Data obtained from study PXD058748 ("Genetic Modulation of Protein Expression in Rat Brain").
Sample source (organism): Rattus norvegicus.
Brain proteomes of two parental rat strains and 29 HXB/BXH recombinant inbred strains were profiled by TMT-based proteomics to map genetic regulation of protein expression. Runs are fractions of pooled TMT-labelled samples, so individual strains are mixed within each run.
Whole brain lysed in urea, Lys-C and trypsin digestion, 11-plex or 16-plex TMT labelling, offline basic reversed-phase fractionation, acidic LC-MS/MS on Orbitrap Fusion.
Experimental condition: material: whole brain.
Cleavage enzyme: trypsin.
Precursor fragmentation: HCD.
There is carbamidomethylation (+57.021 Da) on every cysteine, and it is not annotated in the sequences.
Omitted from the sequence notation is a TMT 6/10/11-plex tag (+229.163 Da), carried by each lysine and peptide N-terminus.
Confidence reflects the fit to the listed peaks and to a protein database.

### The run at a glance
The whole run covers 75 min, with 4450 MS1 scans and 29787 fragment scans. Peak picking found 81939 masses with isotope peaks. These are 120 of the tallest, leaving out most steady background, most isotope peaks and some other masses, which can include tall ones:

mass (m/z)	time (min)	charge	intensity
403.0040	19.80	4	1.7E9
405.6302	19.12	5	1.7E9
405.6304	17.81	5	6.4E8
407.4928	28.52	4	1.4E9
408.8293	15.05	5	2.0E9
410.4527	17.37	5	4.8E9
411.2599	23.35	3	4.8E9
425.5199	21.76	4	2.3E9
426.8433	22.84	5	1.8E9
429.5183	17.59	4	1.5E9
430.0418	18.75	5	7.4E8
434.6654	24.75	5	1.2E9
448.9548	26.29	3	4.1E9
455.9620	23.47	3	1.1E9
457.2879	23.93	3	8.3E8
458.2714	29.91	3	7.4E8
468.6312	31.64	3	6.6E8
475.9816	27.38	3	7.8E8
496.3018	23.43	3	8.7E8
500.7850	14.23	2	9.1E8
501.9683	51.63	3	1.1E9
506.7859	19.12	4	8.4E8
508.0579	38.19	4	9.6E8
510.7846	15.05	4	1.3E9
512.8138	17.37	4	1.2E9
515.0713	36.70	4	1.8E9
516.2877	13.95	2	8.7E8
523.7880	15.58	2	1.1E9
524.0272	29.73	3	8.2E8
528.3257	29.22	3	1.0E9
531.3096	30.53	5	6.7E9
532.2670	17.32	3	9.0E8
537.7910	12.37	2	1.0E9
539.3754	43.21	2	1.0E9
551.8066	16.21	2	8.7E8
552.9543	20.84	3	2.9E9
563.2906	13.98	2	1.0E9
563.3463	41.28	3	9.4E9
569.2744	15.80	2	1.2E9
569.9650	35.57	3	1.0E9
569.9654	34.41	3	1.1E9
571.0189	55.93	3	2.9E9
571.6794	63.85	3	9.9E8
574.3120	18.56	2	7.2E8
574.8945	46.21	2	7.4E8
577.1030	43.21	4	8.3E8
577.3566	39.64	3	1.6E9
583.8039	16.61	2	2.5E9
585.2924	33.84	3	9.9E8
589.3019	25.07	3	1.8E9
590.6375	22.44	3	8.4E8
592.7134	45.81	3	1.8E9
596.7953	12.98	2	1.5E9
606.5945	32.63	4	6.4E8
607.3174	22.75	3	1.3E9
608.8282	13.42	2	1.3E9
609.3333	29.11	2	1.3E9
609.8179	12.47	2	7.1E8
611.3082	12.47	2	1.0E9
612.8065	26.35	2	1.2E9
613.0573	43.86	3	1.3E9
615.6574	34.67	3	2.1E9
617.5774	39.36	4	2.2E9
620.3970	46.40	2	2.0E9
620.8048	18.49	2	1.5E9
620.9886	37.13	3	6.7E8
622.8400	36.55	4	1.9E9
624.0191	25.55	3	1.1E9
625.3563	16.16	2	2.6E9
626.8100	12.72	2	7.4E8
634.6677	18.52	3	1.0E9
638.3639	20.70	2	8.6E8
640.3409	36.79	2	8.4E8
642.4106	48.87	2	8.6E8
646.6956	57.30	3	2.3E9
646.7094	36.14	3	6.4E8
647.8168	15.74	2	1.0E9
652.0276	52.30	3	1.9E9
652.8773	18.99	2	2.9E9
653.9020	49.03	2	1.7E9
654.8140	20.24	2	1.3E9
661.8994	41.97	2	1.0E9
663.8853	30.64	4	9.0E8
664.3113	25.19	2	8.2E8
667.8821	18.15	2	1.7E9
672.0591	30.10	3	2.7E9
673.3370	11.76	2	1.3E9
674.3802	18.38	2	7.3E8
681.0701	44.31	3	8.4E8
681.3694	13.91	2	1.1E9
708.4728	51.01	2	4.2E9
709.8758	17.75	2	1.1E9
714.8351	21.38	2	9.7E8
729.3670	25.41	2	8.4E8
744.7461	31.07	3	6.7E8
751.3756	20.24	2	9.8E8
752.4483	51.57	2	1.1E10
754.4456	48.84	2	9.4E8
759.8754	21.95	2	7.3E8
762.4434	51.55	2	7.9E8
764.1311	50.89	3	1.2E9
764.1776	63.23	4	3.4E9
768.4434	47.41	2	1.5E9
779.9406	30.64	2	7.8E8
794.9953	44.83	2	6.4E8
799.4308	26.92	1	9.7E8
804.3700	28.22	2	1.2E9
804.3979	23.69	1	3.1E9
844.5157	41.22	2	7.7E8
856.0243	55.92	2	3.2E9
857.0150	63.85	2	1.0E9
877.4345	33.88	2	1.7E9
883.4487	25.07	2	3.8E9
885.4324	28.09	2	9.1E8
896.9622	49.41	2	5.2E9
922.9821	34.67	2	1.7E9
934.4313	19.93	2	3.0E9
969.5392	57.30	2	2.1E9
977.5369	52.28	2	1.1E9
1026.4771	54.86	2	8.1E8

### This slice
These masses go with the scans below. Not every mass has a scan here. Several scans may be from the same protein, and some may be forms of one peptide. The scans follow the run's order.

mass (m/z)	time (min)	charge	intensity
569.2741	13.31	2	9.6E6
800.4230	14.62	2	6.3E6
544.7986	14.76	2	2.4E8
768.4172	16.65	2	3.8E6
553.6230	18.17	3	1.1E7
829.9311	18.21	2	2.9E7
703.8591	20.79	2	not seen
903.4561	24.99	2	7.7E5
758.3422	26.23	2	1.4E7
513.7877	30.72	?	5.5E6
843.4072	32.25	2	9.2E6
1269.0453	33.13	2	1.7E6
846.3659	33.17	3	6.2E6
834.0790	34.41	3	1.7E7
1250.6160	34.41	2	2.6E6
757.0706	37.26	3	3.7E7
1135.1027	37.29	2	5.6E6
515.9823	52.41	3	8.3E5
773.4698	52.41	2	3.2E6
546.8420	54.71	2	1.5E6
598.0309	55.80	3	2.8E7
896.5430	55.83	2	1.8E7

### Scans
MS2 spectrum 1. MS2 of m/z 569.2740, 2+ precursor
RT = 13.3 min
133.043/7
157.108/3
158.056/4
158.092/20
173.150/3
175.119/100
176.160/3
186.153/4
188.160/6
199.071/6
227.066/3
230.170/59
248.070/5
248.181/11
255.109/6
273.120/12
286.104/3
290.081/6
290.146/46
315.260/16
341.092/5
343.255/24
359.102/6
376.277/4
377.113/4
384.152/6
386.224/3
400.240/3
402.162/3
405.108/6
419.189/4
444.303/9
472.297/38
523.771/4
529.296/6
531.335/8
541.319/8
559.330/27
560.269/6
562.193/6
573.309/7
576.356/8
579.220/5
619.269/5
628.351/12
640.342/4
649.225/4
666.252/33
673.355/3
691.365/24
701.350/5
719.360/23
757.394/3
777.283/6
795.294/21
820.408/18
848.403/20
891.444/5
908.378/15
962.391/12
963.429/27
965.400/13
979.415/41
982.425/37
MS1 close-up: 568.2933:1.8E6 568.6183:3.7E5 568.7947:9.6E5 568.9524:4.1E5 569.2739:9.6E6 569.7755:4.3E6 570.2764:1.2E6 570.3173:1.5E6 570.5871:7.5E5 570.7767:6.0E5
Explained peaks:
175.12  y1
290.15  y2
419.19  y3
579.22  y4
666.25  y5
795.29  y6
343.26  b1
472.30  b2
559.33  b3
719.36  b4
848.40  b5
963.43  b6
157.11  y1-H2O
158.09  y1-NH3
273.12  y2-NH3
402.16  y3-NH3
562.19  y4-NH3
649.23  y5-NH3
777.28  y6-H2O
541.32  b3-H2O
701.35  b4-H2O
315.26  a1
444.30  a2
531.34  a3
691.37  a4
820.41  a5
560.27  precursor-H2O²⁺
248.07  internal-SC
290.08  internal-CE
359.10  internal-ESC-H2O
377.11  internal-ESC
405.11  internal-CED
133.04  Imm-C(cam)
230.17  whole tag
Interpretation: LESCEDR 99%
Protein: Dystonin (Dst, A0A8I5ZQD4)

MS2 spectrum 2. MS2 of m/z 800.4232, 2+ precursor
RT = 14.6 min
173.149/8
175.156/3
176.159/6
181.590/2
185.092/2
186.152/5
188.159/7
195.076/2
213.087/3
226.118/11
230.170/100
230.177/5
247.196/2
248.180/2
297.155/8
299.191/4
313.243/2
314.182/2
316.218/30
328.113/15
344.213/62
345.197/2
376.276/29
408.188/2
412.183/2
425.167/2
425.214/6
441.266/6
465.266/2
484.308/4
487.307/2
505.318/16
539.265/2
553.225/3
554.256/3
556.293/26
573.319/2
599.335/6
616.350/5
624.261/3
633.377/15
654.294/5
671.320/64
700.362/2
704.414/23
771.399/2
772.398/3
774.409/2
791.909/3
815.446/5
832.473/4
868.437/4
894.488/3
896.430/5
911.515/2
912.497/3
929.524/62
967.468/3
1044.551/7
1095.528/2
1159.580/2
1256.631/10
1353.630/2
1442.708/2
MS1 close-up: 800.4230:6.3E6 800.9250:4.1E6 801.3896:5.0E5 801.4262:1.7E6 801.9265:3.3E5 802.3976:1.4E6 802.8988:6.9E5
Explained peaks:
376.28  y1
505.32  y2
633.38  y3
704.41  y4
832.47  y5
929.52  y6
465.27  y6²⁺
1044.55  y7
1159.58  y8
1256.63  y9
344.21  b1
441.27  b2
556.29  b3
671.32  b4
896.43  b6
967.47  b7
1095.53  b8
487.31  y2-H2O
616.35  y3-NH3
815.45  y5-NH3
911.52  y6-H2O
912.50  y6-NH3
539.27  b3-NH3
654.29  b4-NH3
316.22  a1
868.44  a6
791.91  precursor-NH3²⁺
185.09  internal-PD-CO
213.09  internal-PD
226.12  internal-PQ
297.16  internal-PQA
328.11  internal-PDD
412.18  internal-DPQA
425.17  internal-PDDP
425.21  internal-PQAQ
553.23  internal-PDDPQ
554.26  internal-PQAQE
624.26  internal-PDDPQA
230.17  whole tag
Interpretation: NPDDPQAQEK 99%
Protein: DnaJ homolog subfamily B member 11 (Dnajb11, Q6TUG0)

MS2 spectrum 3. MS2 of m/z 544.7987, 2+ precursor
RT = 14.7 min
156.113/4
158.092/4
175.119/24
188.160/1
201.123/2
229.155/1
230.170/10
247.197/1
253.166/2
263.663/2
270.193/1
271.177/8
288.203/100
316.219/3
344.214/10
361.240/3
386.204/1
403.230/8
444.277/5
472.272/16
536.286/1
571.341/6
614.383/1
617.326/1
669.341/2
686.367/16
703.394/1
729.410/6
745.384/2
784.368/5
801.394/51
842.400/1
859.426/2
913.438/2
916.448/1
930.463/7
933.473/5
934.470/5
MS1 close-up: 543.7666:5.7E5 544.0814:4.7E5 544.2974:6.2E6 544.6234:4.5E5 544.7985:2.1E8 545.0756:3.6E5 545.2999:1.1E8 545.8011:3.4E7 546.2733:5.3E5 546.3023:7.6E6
Explained peaks:
175.12  y1
288.20  y2
403.23  y3
617.33  y5
745.38  y6
344.21  b1
472.27  b2
571.34  b3
686.37  b4
801.39  b5
158.09  y1-NH3
270.19  y2-H2O
271.18  y2-NH3
386.20  y3-NH3
669.34  b4-NH3
784.37  b5-NH3
316.22  a1
444.28  a2
536.29  precursor-NH3²⁺
230.17  whole tag
Interpretation: NQVDDIR 99%
Protein: Auxilin (Dnajc6, A0A8I6AMT9)

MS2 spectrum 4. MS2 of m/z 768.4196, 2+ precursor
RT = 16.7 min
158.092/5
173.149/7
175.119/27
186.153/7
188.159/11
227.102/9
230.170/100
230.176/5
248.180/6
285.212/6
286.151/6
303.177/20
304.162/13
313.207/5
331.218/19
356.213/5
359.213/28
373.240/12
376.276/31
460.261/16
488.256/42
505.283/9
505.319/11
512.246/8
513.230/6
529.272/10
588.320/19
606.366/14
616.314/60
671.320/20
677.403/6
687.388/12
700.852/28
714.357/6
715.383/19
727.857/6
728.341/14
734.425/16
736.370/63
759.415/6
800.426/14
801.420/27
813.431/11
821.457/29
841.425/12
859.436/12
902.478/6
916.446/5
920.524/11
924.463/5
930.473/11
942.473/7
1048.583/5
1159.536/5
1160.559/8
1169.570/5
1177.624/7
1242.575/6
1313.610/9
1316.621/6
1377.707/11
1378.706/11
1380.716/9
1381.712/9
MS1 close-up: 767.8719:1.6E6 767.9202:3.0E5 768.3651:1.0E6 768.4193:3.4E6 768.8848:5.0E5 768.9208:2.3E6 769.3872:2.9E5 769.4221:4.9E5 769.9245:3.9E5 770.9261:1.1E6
Explained peaks:
376.28  y1
505.32  y2
606.37  y3
677.40  y4
734.43  y5
821.46  y6
920.52  y7
1048.58  y8
1177.62  y9
359.21  b1
488.26  b2
616.31  b3
715.38  b4
859.44  b6
930.47  b7
1160.56  b9
841.43  b6-H2O
331.22  a1
460.26  a2
588.32  a3
687.39  a4
902.48  a7
759.42  precursor-H2O²⁺
230.17  whole tag
Interpretation: EEQVSGATEK 99%
Protein: Dystonin (Dst, A0A8I5ZQD4)

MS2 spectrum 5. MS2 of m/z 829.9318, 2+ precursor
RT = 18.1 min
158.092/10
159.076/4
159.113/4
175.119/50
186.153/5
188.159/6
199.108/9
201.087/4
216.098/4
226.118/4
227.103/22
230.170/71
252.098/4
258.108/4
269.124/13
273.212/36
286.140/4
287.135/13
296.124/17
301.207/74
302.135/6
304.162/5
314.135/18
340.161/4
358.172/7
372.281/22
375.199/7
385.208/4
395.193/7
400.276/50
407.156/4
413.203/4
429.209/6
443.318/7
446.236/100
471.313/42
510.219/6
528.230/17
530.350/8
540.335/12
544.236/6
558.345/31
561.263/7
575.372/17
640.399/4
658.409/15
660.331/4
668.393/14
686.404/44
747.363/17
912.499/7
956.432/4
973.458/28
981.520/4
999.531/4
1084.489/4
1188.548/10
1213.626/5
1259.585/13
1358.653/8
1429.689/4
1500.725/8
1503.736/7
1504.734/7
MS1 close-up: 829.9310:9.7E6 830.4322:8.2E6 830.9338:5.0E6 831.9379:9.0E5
Explained peaks:
175.12  y1
304.16  y2
375.20  y3
446.24  y4
561.26  y5
660.33  y6
747.36  y7
973.46  y9
1188.55  y11
1259.59  y12
1358.65  y13
301.21  b1
400.28  b2
471.31  b3
558.35  b4
686.40  b5
912.50  b7
999.53  b8
1213.63  b10
158.09  y1-NH3
287.14  y2-NH3
358.17  y3-NH3
429.21  y4-NH3
544.24  y5-NH3
956.43  y9-NH3
1084.49  y10-NH3
540.34  b4-H2O
668.39  b5-H2O
981.52  b8-H2O
273.21  a1
372.28  a2
443.32  a3
530.35  a4
658.41  a5
159.08  internal-AS
199.11  internal-PE-CO
201.09  internal-AE
216.10  internal-SQ
226.12  internal-QP
227.10  internal-PE
258.11  internal-DAA
286.14  internal-VDA
296.12  internal-PES-H2O
302.14  internal-SVD
314.14  internal-PES
413.20  internal-PESV
528.23  internal-PESVD
230.17  whole tag
Interpretation: AVASQPESVDAAER 99%
Protein: 4'-phosphopantetheine phosphatase (Pank4, Q923S8)

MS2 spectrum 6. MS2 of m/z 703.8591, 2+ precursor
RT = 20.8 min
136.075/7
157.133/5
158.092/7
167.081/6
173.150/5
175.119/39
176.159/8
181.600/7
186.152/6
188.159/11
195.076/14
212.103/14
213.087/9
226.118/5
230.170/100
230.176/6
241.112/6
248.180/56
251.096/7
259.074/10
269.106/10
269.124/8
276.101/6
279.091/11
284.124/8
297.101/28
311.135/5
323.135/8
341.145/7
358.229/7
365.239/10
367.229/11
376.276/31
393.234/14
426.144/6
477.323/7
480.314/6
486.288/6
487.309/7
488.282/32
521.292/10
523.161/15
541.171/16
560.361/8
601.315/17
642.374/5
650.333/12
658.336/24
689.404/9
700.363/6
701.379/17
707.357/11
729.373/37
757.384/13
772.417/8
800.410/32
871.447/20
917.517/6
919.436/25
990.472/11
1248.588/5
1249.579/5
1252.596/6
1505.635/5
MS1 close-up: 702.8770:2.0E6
Explained peaks:
175.12  y1
488.28  y4
700.36  y6
757.38  y7
393.23  b1
521.29  b2
650.33  b3
707.36  b4
919.44  b6
990.47  b7
158.09  y1-NH3
365.24  a1
284.12  internal-EGP
341.15  internal-GPDA
136.08  Imm-Y
230.17  whole tag
Interpretation: YQEGPDAIER 99%
Protein: G-protein-signaling modulator 1 (Gpsm1, Q9R080)

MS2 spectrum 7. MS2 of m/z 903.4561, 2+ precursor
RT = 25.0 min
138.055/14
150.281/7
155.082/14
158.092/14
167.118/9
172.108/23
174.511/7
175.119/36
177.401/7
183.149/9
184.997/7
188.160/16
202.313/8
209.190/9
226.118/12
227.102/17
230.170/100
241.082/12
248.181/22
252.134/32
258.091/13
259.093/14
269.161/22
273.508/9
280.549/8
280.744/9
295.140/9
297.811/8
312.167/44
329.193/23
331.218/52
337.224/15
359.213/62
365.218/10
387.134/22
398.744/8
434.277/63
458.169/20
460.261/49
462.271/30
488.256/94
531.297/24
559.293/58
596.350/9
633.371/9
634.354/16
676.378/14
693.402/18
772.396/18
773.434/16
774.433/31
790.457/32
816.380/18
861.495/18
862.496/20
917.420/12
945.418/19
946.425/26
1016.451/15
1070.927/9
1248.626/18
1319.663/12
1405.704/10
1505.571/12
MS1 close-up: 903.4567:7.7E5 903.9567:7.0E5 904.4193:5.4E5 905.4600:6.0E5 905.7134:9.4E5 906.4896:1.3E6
Explained peaks:
175.12  y1
329.19  y3
596.35  y6
693.40  y7
790.46  y8
861.50  y9
359.21  b1
488.26  b2
559.29  b3
816.38  b5
945.42  b6
1016.45  b7
158.09  y1-NH3
312.17  y3-NH3
676.38  y7-NH3
773.43  y8-NH3
331.22  a1
460.26  a2
531.30  a3
917.42  a6
155.08  internal-PG
252.13  internal-PPG
258.09  internal-PC
365.22  internal-PGPL
387.13  internal-PCE
458.17  internal-EAPC
462.27  internal-PPGPL
230.17  whole tag
862.50  y9 M+1
Interpretation: EEAPCEAPPGPLPGR 99%
Protein: PH domain leucine-rich repeat protein phosphatase 1 (Phlpp1, Q9WTR8)

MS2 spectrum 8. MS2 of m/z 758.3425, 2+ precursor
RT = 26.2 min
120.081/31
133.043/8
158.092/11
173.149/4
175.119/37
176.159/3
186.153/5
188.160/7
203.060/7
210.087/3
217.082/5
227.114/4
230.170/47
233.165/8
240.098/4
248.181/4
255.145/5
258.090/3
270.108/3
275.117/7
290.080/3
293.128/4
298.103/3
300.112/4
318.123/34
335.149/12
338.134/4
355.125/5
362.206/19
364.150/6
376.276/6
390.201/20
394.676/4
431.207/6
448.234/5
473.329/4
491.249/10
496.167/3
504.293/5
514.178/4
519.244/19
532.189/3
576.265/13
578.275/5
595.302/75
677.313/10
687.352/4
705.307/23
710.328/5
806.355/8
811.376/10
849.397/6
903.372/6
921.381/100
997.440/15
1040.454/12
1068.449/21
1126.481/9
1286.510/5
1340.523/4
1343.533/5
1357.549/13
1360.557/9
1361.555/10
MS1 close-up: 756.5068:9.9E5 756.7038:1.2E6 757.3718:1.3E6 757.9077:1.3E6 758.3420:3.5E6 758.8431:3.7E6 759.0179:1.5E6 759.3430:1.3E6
Explained peaks:
175.12  y1
335.15  y2
448.23  y3
595.30  y4
710.33  y5
811.38  y6
997.44  y8
1126.48  y9
390.20  b1
519.24  b2
576.27  b3
705.31  b4
806.36  b5
921.38  b6
1068.45  b7
158.09  y1-NH3
318.12  y2-NH3
431.21  y3-NH3
578.28  y4-NH3
903.37  b6-H2O
362.21  a1
491.25  a2
677.31  a4
1040.45  a7
217.08  internal-TD
364.15  internal-TDF
120.08  Imm-F
133.04  Imm-C(cam)
230.17  whole tag
Interpretation: CEGETDFICR 99%
Protein: Plasminogen (Plg, Q01177)

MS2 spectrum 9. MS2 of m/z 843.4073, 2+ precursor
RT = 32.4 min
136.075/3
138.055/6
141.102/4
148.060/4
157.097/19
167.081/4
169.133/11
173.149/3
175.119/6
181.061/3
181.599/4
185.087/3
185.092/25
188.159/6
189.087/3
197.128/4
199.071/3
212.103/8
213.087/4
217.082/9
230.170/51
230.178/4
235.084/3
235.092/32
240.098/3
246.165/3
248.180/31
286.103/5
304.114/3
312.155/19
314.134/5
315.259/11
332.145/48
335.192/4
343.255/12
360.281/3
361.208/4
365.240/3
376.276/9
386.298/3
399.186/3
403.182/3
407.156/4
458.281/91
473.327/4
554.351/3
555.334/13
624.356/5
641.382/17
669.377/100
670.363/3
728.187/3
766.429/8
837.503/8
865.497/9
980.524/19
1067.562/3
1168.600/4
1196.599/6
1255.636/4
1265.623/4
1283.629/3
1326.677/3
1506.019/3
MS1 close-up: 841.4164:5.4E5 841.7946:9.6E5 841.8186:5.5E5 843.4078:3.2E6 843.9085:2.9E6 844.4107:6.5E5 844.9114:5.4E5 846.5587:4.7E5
Explained peaks:
148.06  y1
235.09  y2
332.15  y3
403.18  y4
343.26  b1
458.28  b2
555.33  b3
669.38  b4
766.43  b5
865.50  b6
980.52  b7
1067.56  b8
1196.60  b9
1283.63  b10
217.08  y2-H2O
314.13  y3-H2O
1265.62  b10-H2O
315.26  a1
641.38  a4
837.50  a6
1168.60  a9
1255.64  a10
157.10  internal-PS-CO
167.08  internal-PS-H2O
169.13  internal-PV-CO
185.09  internal-PS
197.13  internal-PV
212.10  internal-PN
213.09  internal-DP
286.10  internal-SES-H2O
304.11  internal-SES
312.16  internal-PVD
399.19  internal-PVDS
230.17  whole tag
Interpretation: IDPNPVDSESAPSE 99%
Protein: TIP41-like protein (Tiprl, A2VCX1)

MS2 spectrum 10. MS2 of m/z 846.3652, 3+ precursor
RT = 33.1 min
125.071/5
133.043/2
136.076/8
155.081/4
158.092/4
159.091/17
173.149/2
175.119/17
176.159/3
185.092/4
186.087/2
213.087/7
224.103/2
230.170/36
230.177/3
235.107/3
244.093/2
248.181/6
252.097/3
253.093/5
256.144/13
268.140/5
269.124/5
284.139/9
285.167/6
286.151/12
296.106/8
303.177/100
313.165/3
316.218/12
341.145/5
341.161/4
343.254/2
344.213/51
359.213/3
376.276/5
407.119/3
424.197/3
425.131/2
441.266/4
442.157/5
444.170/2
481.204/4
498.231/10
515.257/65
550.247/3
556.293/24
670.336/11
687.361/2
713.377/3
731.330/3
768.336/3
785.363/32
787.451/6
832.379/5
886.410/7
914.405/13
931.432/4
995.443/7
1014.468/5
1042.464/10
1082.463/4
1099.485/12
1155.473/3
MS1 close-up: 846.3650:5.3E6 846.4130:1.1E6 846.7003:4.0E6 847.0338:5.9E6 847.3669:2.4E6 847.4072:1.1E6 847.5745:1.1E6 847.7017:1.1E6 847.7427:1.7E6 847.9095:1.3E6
Explained peaks:
175.12  y1
303.18  y2
515.26  y4
731.33  y6
832.38  y7
995.44  y8
1155.47  y9
344.21  b1
441.27  b2
556.29  b3
670.34  b4
785.36  b5
914.41  b6
1042.46  b7
1099.49  b8
158.09  y1-NH3
285.17  y2-H2O
286.15  y2-NH3
768.34  b5-NH3
1082.46  b8-NH3
316.22  a1
886.41  a6
1014.47  a7
155.08  internal-GP
185.09  internal-PD-CO
186.09  internal-QG
213.09  internal-PD
244.09  internal-DQ
256.14  internal-PW-CO
284.14  internal-PW
341.15  internal-PDQ
341.16  internal-GPW
442.16  internal-PDND
444.17  internal-PWC
133.04  Imm-C(cam)
136.08  Imm-Y
159.09  Imm-W
230.17  whole tag
Interpretation: NPDNDEQGPWCYTTDPDQR 99%
Protein: Plasminogen (Plg, Q01177)

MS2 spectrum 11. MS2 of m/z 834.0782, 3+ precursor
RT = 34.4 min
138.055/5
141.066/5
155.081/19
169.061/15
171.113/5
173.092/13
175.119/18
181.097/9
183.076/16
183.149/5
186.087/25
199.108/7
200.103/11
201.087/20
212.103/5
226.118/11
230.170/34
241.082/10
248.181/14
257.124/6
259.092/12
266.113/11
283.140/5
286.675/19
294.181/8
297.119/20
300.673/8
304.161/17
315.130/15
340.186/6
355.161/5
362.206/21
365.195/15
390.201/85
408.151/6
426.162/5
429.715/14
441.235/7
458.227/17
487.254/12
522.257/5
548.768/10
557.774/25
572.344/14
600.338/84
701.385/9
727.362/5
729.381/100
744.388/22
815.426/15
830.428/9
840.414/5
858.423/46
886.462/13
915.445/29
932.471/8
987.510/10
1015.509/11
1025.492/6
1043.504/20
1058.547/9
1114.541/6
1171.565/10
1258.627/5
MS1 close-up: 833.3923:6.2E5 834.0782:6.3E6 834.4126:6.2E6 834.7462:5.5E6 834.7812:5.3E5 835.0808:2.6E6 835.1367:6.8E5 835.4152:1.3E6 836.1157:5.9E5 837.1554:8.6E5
Explained peaks:
175.12  y1
304.16  y2
744.39  y6
815.43  y7
886.46  y8
987.51  y9
1058.55  y10
1258.63  y12
390.20  b1
487.25  b2
600.34  b3
729.38  b4
858.42  b5
915.45  b6
1043.50  b7
1114.54  b8
1171.57  b9
727.36  y6-NH3
840.41  b5-H2O
1025.49  b7-H2O
362.21  a1
572.34  a3
701.39  a4
830.43  a5
1015.51  a7
155.08  internal-AT-H2O
171.11  internal-PT-CO
173.09  internal-AT
181.10  internal-PT-H2O
183.08  internal-AE-H2O
186.09  internal-GQ
199.11  internal-PT
200.10  internal-QA
201.09  internal-AE
241.08  internal-EE-H2O
257.12  internal-GQA
259.09  internal-EE
297.12  internal-EGQ-H2O
315.13  internal-EGQ
340.19  internal-PLE
441.24  internal-PTLE
230.17  whole tag
Interpretation: CPLEEGQAGAAEATAAPTLEER 99%
Protein: G-protein-signaling modulator 1 (Gpsm1, Q9R080)

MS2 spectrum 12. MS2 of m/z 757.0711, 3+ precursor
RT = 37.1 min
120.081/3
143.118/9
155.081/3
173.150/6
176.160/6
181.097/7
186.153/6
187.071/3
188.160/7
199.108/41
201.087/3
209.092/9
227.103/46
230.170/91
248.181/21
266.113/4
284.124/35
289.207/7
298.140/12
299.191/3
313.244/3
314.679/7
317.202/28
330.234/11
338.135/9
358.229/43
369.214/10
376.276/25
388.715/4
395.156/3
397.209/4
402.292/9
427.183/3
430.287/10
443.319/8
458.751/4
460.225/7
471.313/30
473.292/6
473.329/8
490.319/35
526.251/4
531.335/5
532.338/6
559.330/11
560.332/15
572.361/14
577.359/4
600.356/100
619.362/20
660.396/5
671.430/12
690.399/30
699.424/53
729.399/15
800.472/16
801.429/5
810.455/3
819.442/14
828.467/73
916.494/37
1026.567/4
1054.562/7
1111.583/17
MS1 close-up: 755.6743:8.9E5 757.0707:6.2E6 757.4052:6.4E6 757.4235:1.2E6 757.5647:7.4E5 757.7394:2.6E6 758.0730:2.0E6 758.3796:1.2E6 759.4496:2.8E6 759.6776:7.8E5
Explained peaks:
376.28  y1
490.32  y2
619.36  y3
690.40  y4
819.44  y5
916.49  y6
458.75  y6²⁺
358.23  b1
471.31  b2
600.36  b3
699.42  b4
828.47  b5
1054.56  b7
1111.58  b8
473.29  y2-NH3
801.43  y5-H2O
810.46  b5-H2O
330.23  a1
443.32  a2
572.36  a3
671.43  a4
800.47  a5
1026.57  a7
187.07  internal-EG
199.11  internal-EP-CO
201.09  internal-EA
209.09  internal-EP-H2O
227.10  internal-EP
266.11  internal-PEG-H2O
284.12  internal-PEG
298.14  internal-PEA
397.21  internal-PEGL
427.18  internal-EPEA
526.25  internal-PEGLE
230.17  whole tag
Interpretation: QLEVEPEGLEPEAENK 99%
Protein: Lon protease homolog, mitochondrial (Lonp1, Q924S5)

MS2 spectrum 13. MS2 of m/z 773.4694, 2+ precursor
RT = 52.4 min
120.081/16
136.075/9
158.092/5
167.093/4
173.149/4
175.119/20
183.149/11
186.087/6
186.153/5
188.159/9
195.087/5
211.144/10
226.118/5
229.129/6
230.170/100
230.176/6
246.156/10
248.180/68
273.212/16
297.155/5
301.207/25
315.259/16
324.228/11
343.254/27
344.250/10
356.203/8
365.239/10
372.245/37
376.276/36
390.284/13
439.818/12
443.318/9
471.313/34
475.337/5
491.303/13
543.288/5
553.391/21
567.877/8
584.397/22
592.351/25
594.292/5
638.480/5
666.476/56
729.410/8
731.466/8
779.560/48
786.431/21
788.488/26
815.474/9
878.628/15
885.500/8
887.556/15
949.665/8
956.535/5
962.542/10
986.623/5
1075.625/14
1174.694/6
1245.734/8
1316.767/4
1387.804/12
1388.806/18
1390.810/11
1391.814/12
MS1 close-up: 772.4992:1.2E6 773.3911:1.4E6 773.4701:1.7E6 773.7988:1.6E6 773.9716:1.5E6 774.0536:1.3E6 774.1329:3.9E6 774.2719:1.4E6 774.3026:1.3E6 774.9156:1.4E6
Explained peaks:
175.12  y1
246.16  y2
815.47  y8
962.54  y9
1075.63  y10
1174.69  y11
1245.73  y12
301.21  b1
372.25  b2
471.31  b3
584.40  b4
731.47  b5
788.49  b6
887.56  b7
986.62  b8
158.09  y1-NH3
229.13  y2-NH3
543.29  y5-NH3
273.21  a1
344.25  a2
443.32  a3
120.08  Imm-F
230.17  whole tag
Interpretation: AAVLFGVVNTVAR 99%
Protein: Hedgehog acyltransferase-like (Hhatl, D4A9P9)

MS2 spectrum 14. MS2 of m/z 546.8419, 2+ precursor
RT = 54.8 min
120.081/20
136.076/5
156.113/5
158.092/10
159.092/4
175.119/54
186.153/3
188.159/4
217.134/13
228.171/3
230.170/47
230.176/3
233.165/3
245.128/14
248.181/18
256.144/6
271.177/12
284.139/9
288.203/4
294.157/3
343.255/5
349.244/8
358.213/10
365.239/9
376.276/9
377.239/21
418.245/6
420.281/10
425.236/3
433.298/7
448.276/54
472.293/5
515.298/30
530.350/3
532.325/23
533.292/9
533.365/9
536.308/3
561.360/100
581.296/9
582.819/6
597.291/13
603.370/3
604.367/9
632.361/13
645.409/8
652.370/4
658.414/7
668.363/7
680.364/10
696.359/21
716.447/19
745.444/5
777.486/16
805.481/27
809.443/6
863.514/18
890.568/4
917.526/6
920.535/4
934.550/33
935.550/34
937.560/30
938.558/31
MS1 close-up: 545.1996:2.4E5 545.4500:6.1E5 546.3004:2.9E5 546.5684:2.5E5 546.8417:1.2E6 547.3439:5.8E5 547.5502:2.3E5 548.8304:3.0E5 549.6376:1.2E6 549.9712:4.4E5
Explained peaks:
175.12  y1
288.20  y2
532.33  y4
645.41  y5
716.45  y6
377.24  b1
448.28  b2
561.36  b3
658.41  b4
805.48  b5
158.09  y1-NH3
271.18  y2-NH3
418.25  y3-NH3
515.30  y4-NH3
349.24  a1
420.28  a2
533.37  a3
777.49  a5
217.13  internal-PF-CO
245.13  internal-PF
358.21  internal-LPF
120.08  Imm-F
230.17  whole tag
Interpretation: FALPFLR 99%
Protein: Beta-1,4 N-acetylgalactosaminyltransferase 1 (B4galnt1, Q10468)

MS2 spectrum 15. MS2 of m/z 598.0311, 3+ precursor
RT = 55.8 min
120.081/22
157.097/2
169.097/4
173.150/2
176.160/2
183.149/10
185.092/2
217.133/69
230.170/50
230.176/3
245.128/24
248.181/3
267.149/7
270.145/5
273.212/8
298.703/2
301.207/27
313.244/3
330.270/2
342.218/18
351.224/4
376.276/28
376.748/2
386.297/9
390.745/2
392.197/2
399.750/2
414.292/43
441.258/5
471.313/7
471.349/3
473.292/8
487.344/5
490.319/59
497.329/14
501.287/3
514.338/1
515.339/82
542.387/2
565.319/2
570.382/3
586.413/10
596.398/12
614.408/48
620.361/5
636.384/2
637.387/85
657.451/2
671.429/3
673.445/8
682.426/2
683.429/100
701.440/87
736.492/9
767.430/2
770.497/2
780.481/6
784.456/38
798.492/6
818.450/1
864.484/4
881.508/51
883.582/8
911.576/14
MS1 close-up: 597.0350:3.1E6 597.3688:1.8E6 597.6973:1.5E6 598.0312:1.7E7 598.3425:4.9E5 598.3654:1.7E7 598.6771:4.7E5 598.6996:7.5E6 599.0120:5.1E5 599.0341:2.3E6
Explained peaks:
376.28  y1
490.32  y2
637.39  y3
784.46  y4
881.51  y5
441.26  y5²⁺
301.21  b1
414.29  b2
515.34  b3
614.41  b4
701.44  b5
798.49  b6
911.58  b7
473.29  y2-NH3
620.36  y3-NH3
767.43  y4-NH3
864.48  y5-NH3
497.33  b3-H2O
596.40  b4-H2O
683.43  b5-H2O
780.48  b6-H2O
273.21  a1
386.30  a2
487.34  a3
586.41  a4
673.45  a5
770.50  a6
883.58  a7
157.10  internal-SP-CO
185.09  internal-SP
217.13  internal-PF-CO
245.13  internal-PF
392.20  internal-PFF
120.08  Imm-F
230.17  whole tag
Interpretation: AITVSPIPFFNK 99%
Protein: Auxilin (Dnajc6, A0A8I6AMT9)

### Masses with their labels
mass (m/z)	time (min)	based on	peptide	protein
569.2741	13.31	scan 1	LESCEDR	Dst
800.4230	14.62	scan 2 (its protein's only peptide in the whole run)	NPDDPQAQEK	Dnajb11 (rests on one peptide)
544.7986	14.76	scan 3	NQVDDIR	Dnajc6
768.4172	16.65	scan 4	EEQVSGATEK	Dst
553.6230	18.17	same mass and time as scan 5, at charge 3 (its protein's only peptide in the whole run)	AVASQPESVDAAER	Pank4 (rests on one peptide)
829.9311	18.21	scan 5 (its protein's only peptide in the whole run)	AVASQPESVDAAER	Pank4 (rests on one peptide)
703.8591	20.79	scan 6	YQEGPDAIER	Gpsm1
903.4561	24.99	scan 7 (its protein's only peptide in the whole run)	EEAPCEAPPGPLPGR	Phlpp1 (rests on one peptide)
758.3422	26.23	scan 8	CEGETDFICR	Plg
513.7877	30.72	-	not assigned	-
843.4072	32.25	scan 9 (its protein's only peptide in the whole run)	IDPNPVDSESAPSE	Tiprl (rests on one peptide)
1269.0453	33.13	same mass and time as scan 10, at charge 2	NPDNDEQGPWCYTTDPDQR	Plg
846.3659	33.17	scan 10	NPDNDEQGPWCYTTDPDQR	Plg
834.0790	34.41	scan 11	CPLEEGQAGAAEATAAPTLEER	Gpsm1
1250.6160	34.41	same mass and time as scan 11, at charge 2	CPLEEGQAGAAEATAAPTLEER	Gpsm1
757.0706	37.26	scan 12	QLEVEPEGLEPEAENK	Lonp1
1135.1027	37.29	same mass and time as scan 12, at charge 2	QLEVEPEGLEPEAENK	Lonp1
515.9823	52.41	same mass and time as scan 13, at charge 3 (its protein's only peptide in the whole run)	AAVLFGVVNTVAR	Hhatl (rests on one peptide)
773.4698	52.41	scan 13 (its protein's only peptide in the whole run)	AAVLFGVVNTVAR	Hhatl (rests on one peptide)
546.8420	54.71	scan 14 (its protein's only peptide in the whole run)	FALPFLR	B4galnt1 (rests on one peptide)
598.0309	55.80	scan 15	AITVSPIPFFNK	Dnajc6
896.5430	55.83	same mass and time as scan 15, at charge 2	AITVSPIPFFNK	Dnajc6

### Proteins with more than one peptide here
- Scans 1 and 4: 2 peptides of Dystonin (Dst, A0A8I5ZQD4). These scans cover residues 1256-1262 and 5366-5375 of its 7701 residues.
- Scans 3 and 15: 2 peptides of Auxilin (Dnajc6, A0A8I6AMT9). These scans cover residues 144-150 and 290-301 of its 968 residues.
- Scans 6 and 11: 2 peptides of G-protein-signaling modulator 1 (Gpsm1, Q9R080). These scans cover residues 452-461 and 513-534 of its 673 residues.
- Scans 8 and 10: 2 peptides of Plasminogen (Plg, Q01177). These scans cover residues 53-62 and 154-172 of its 812 residues.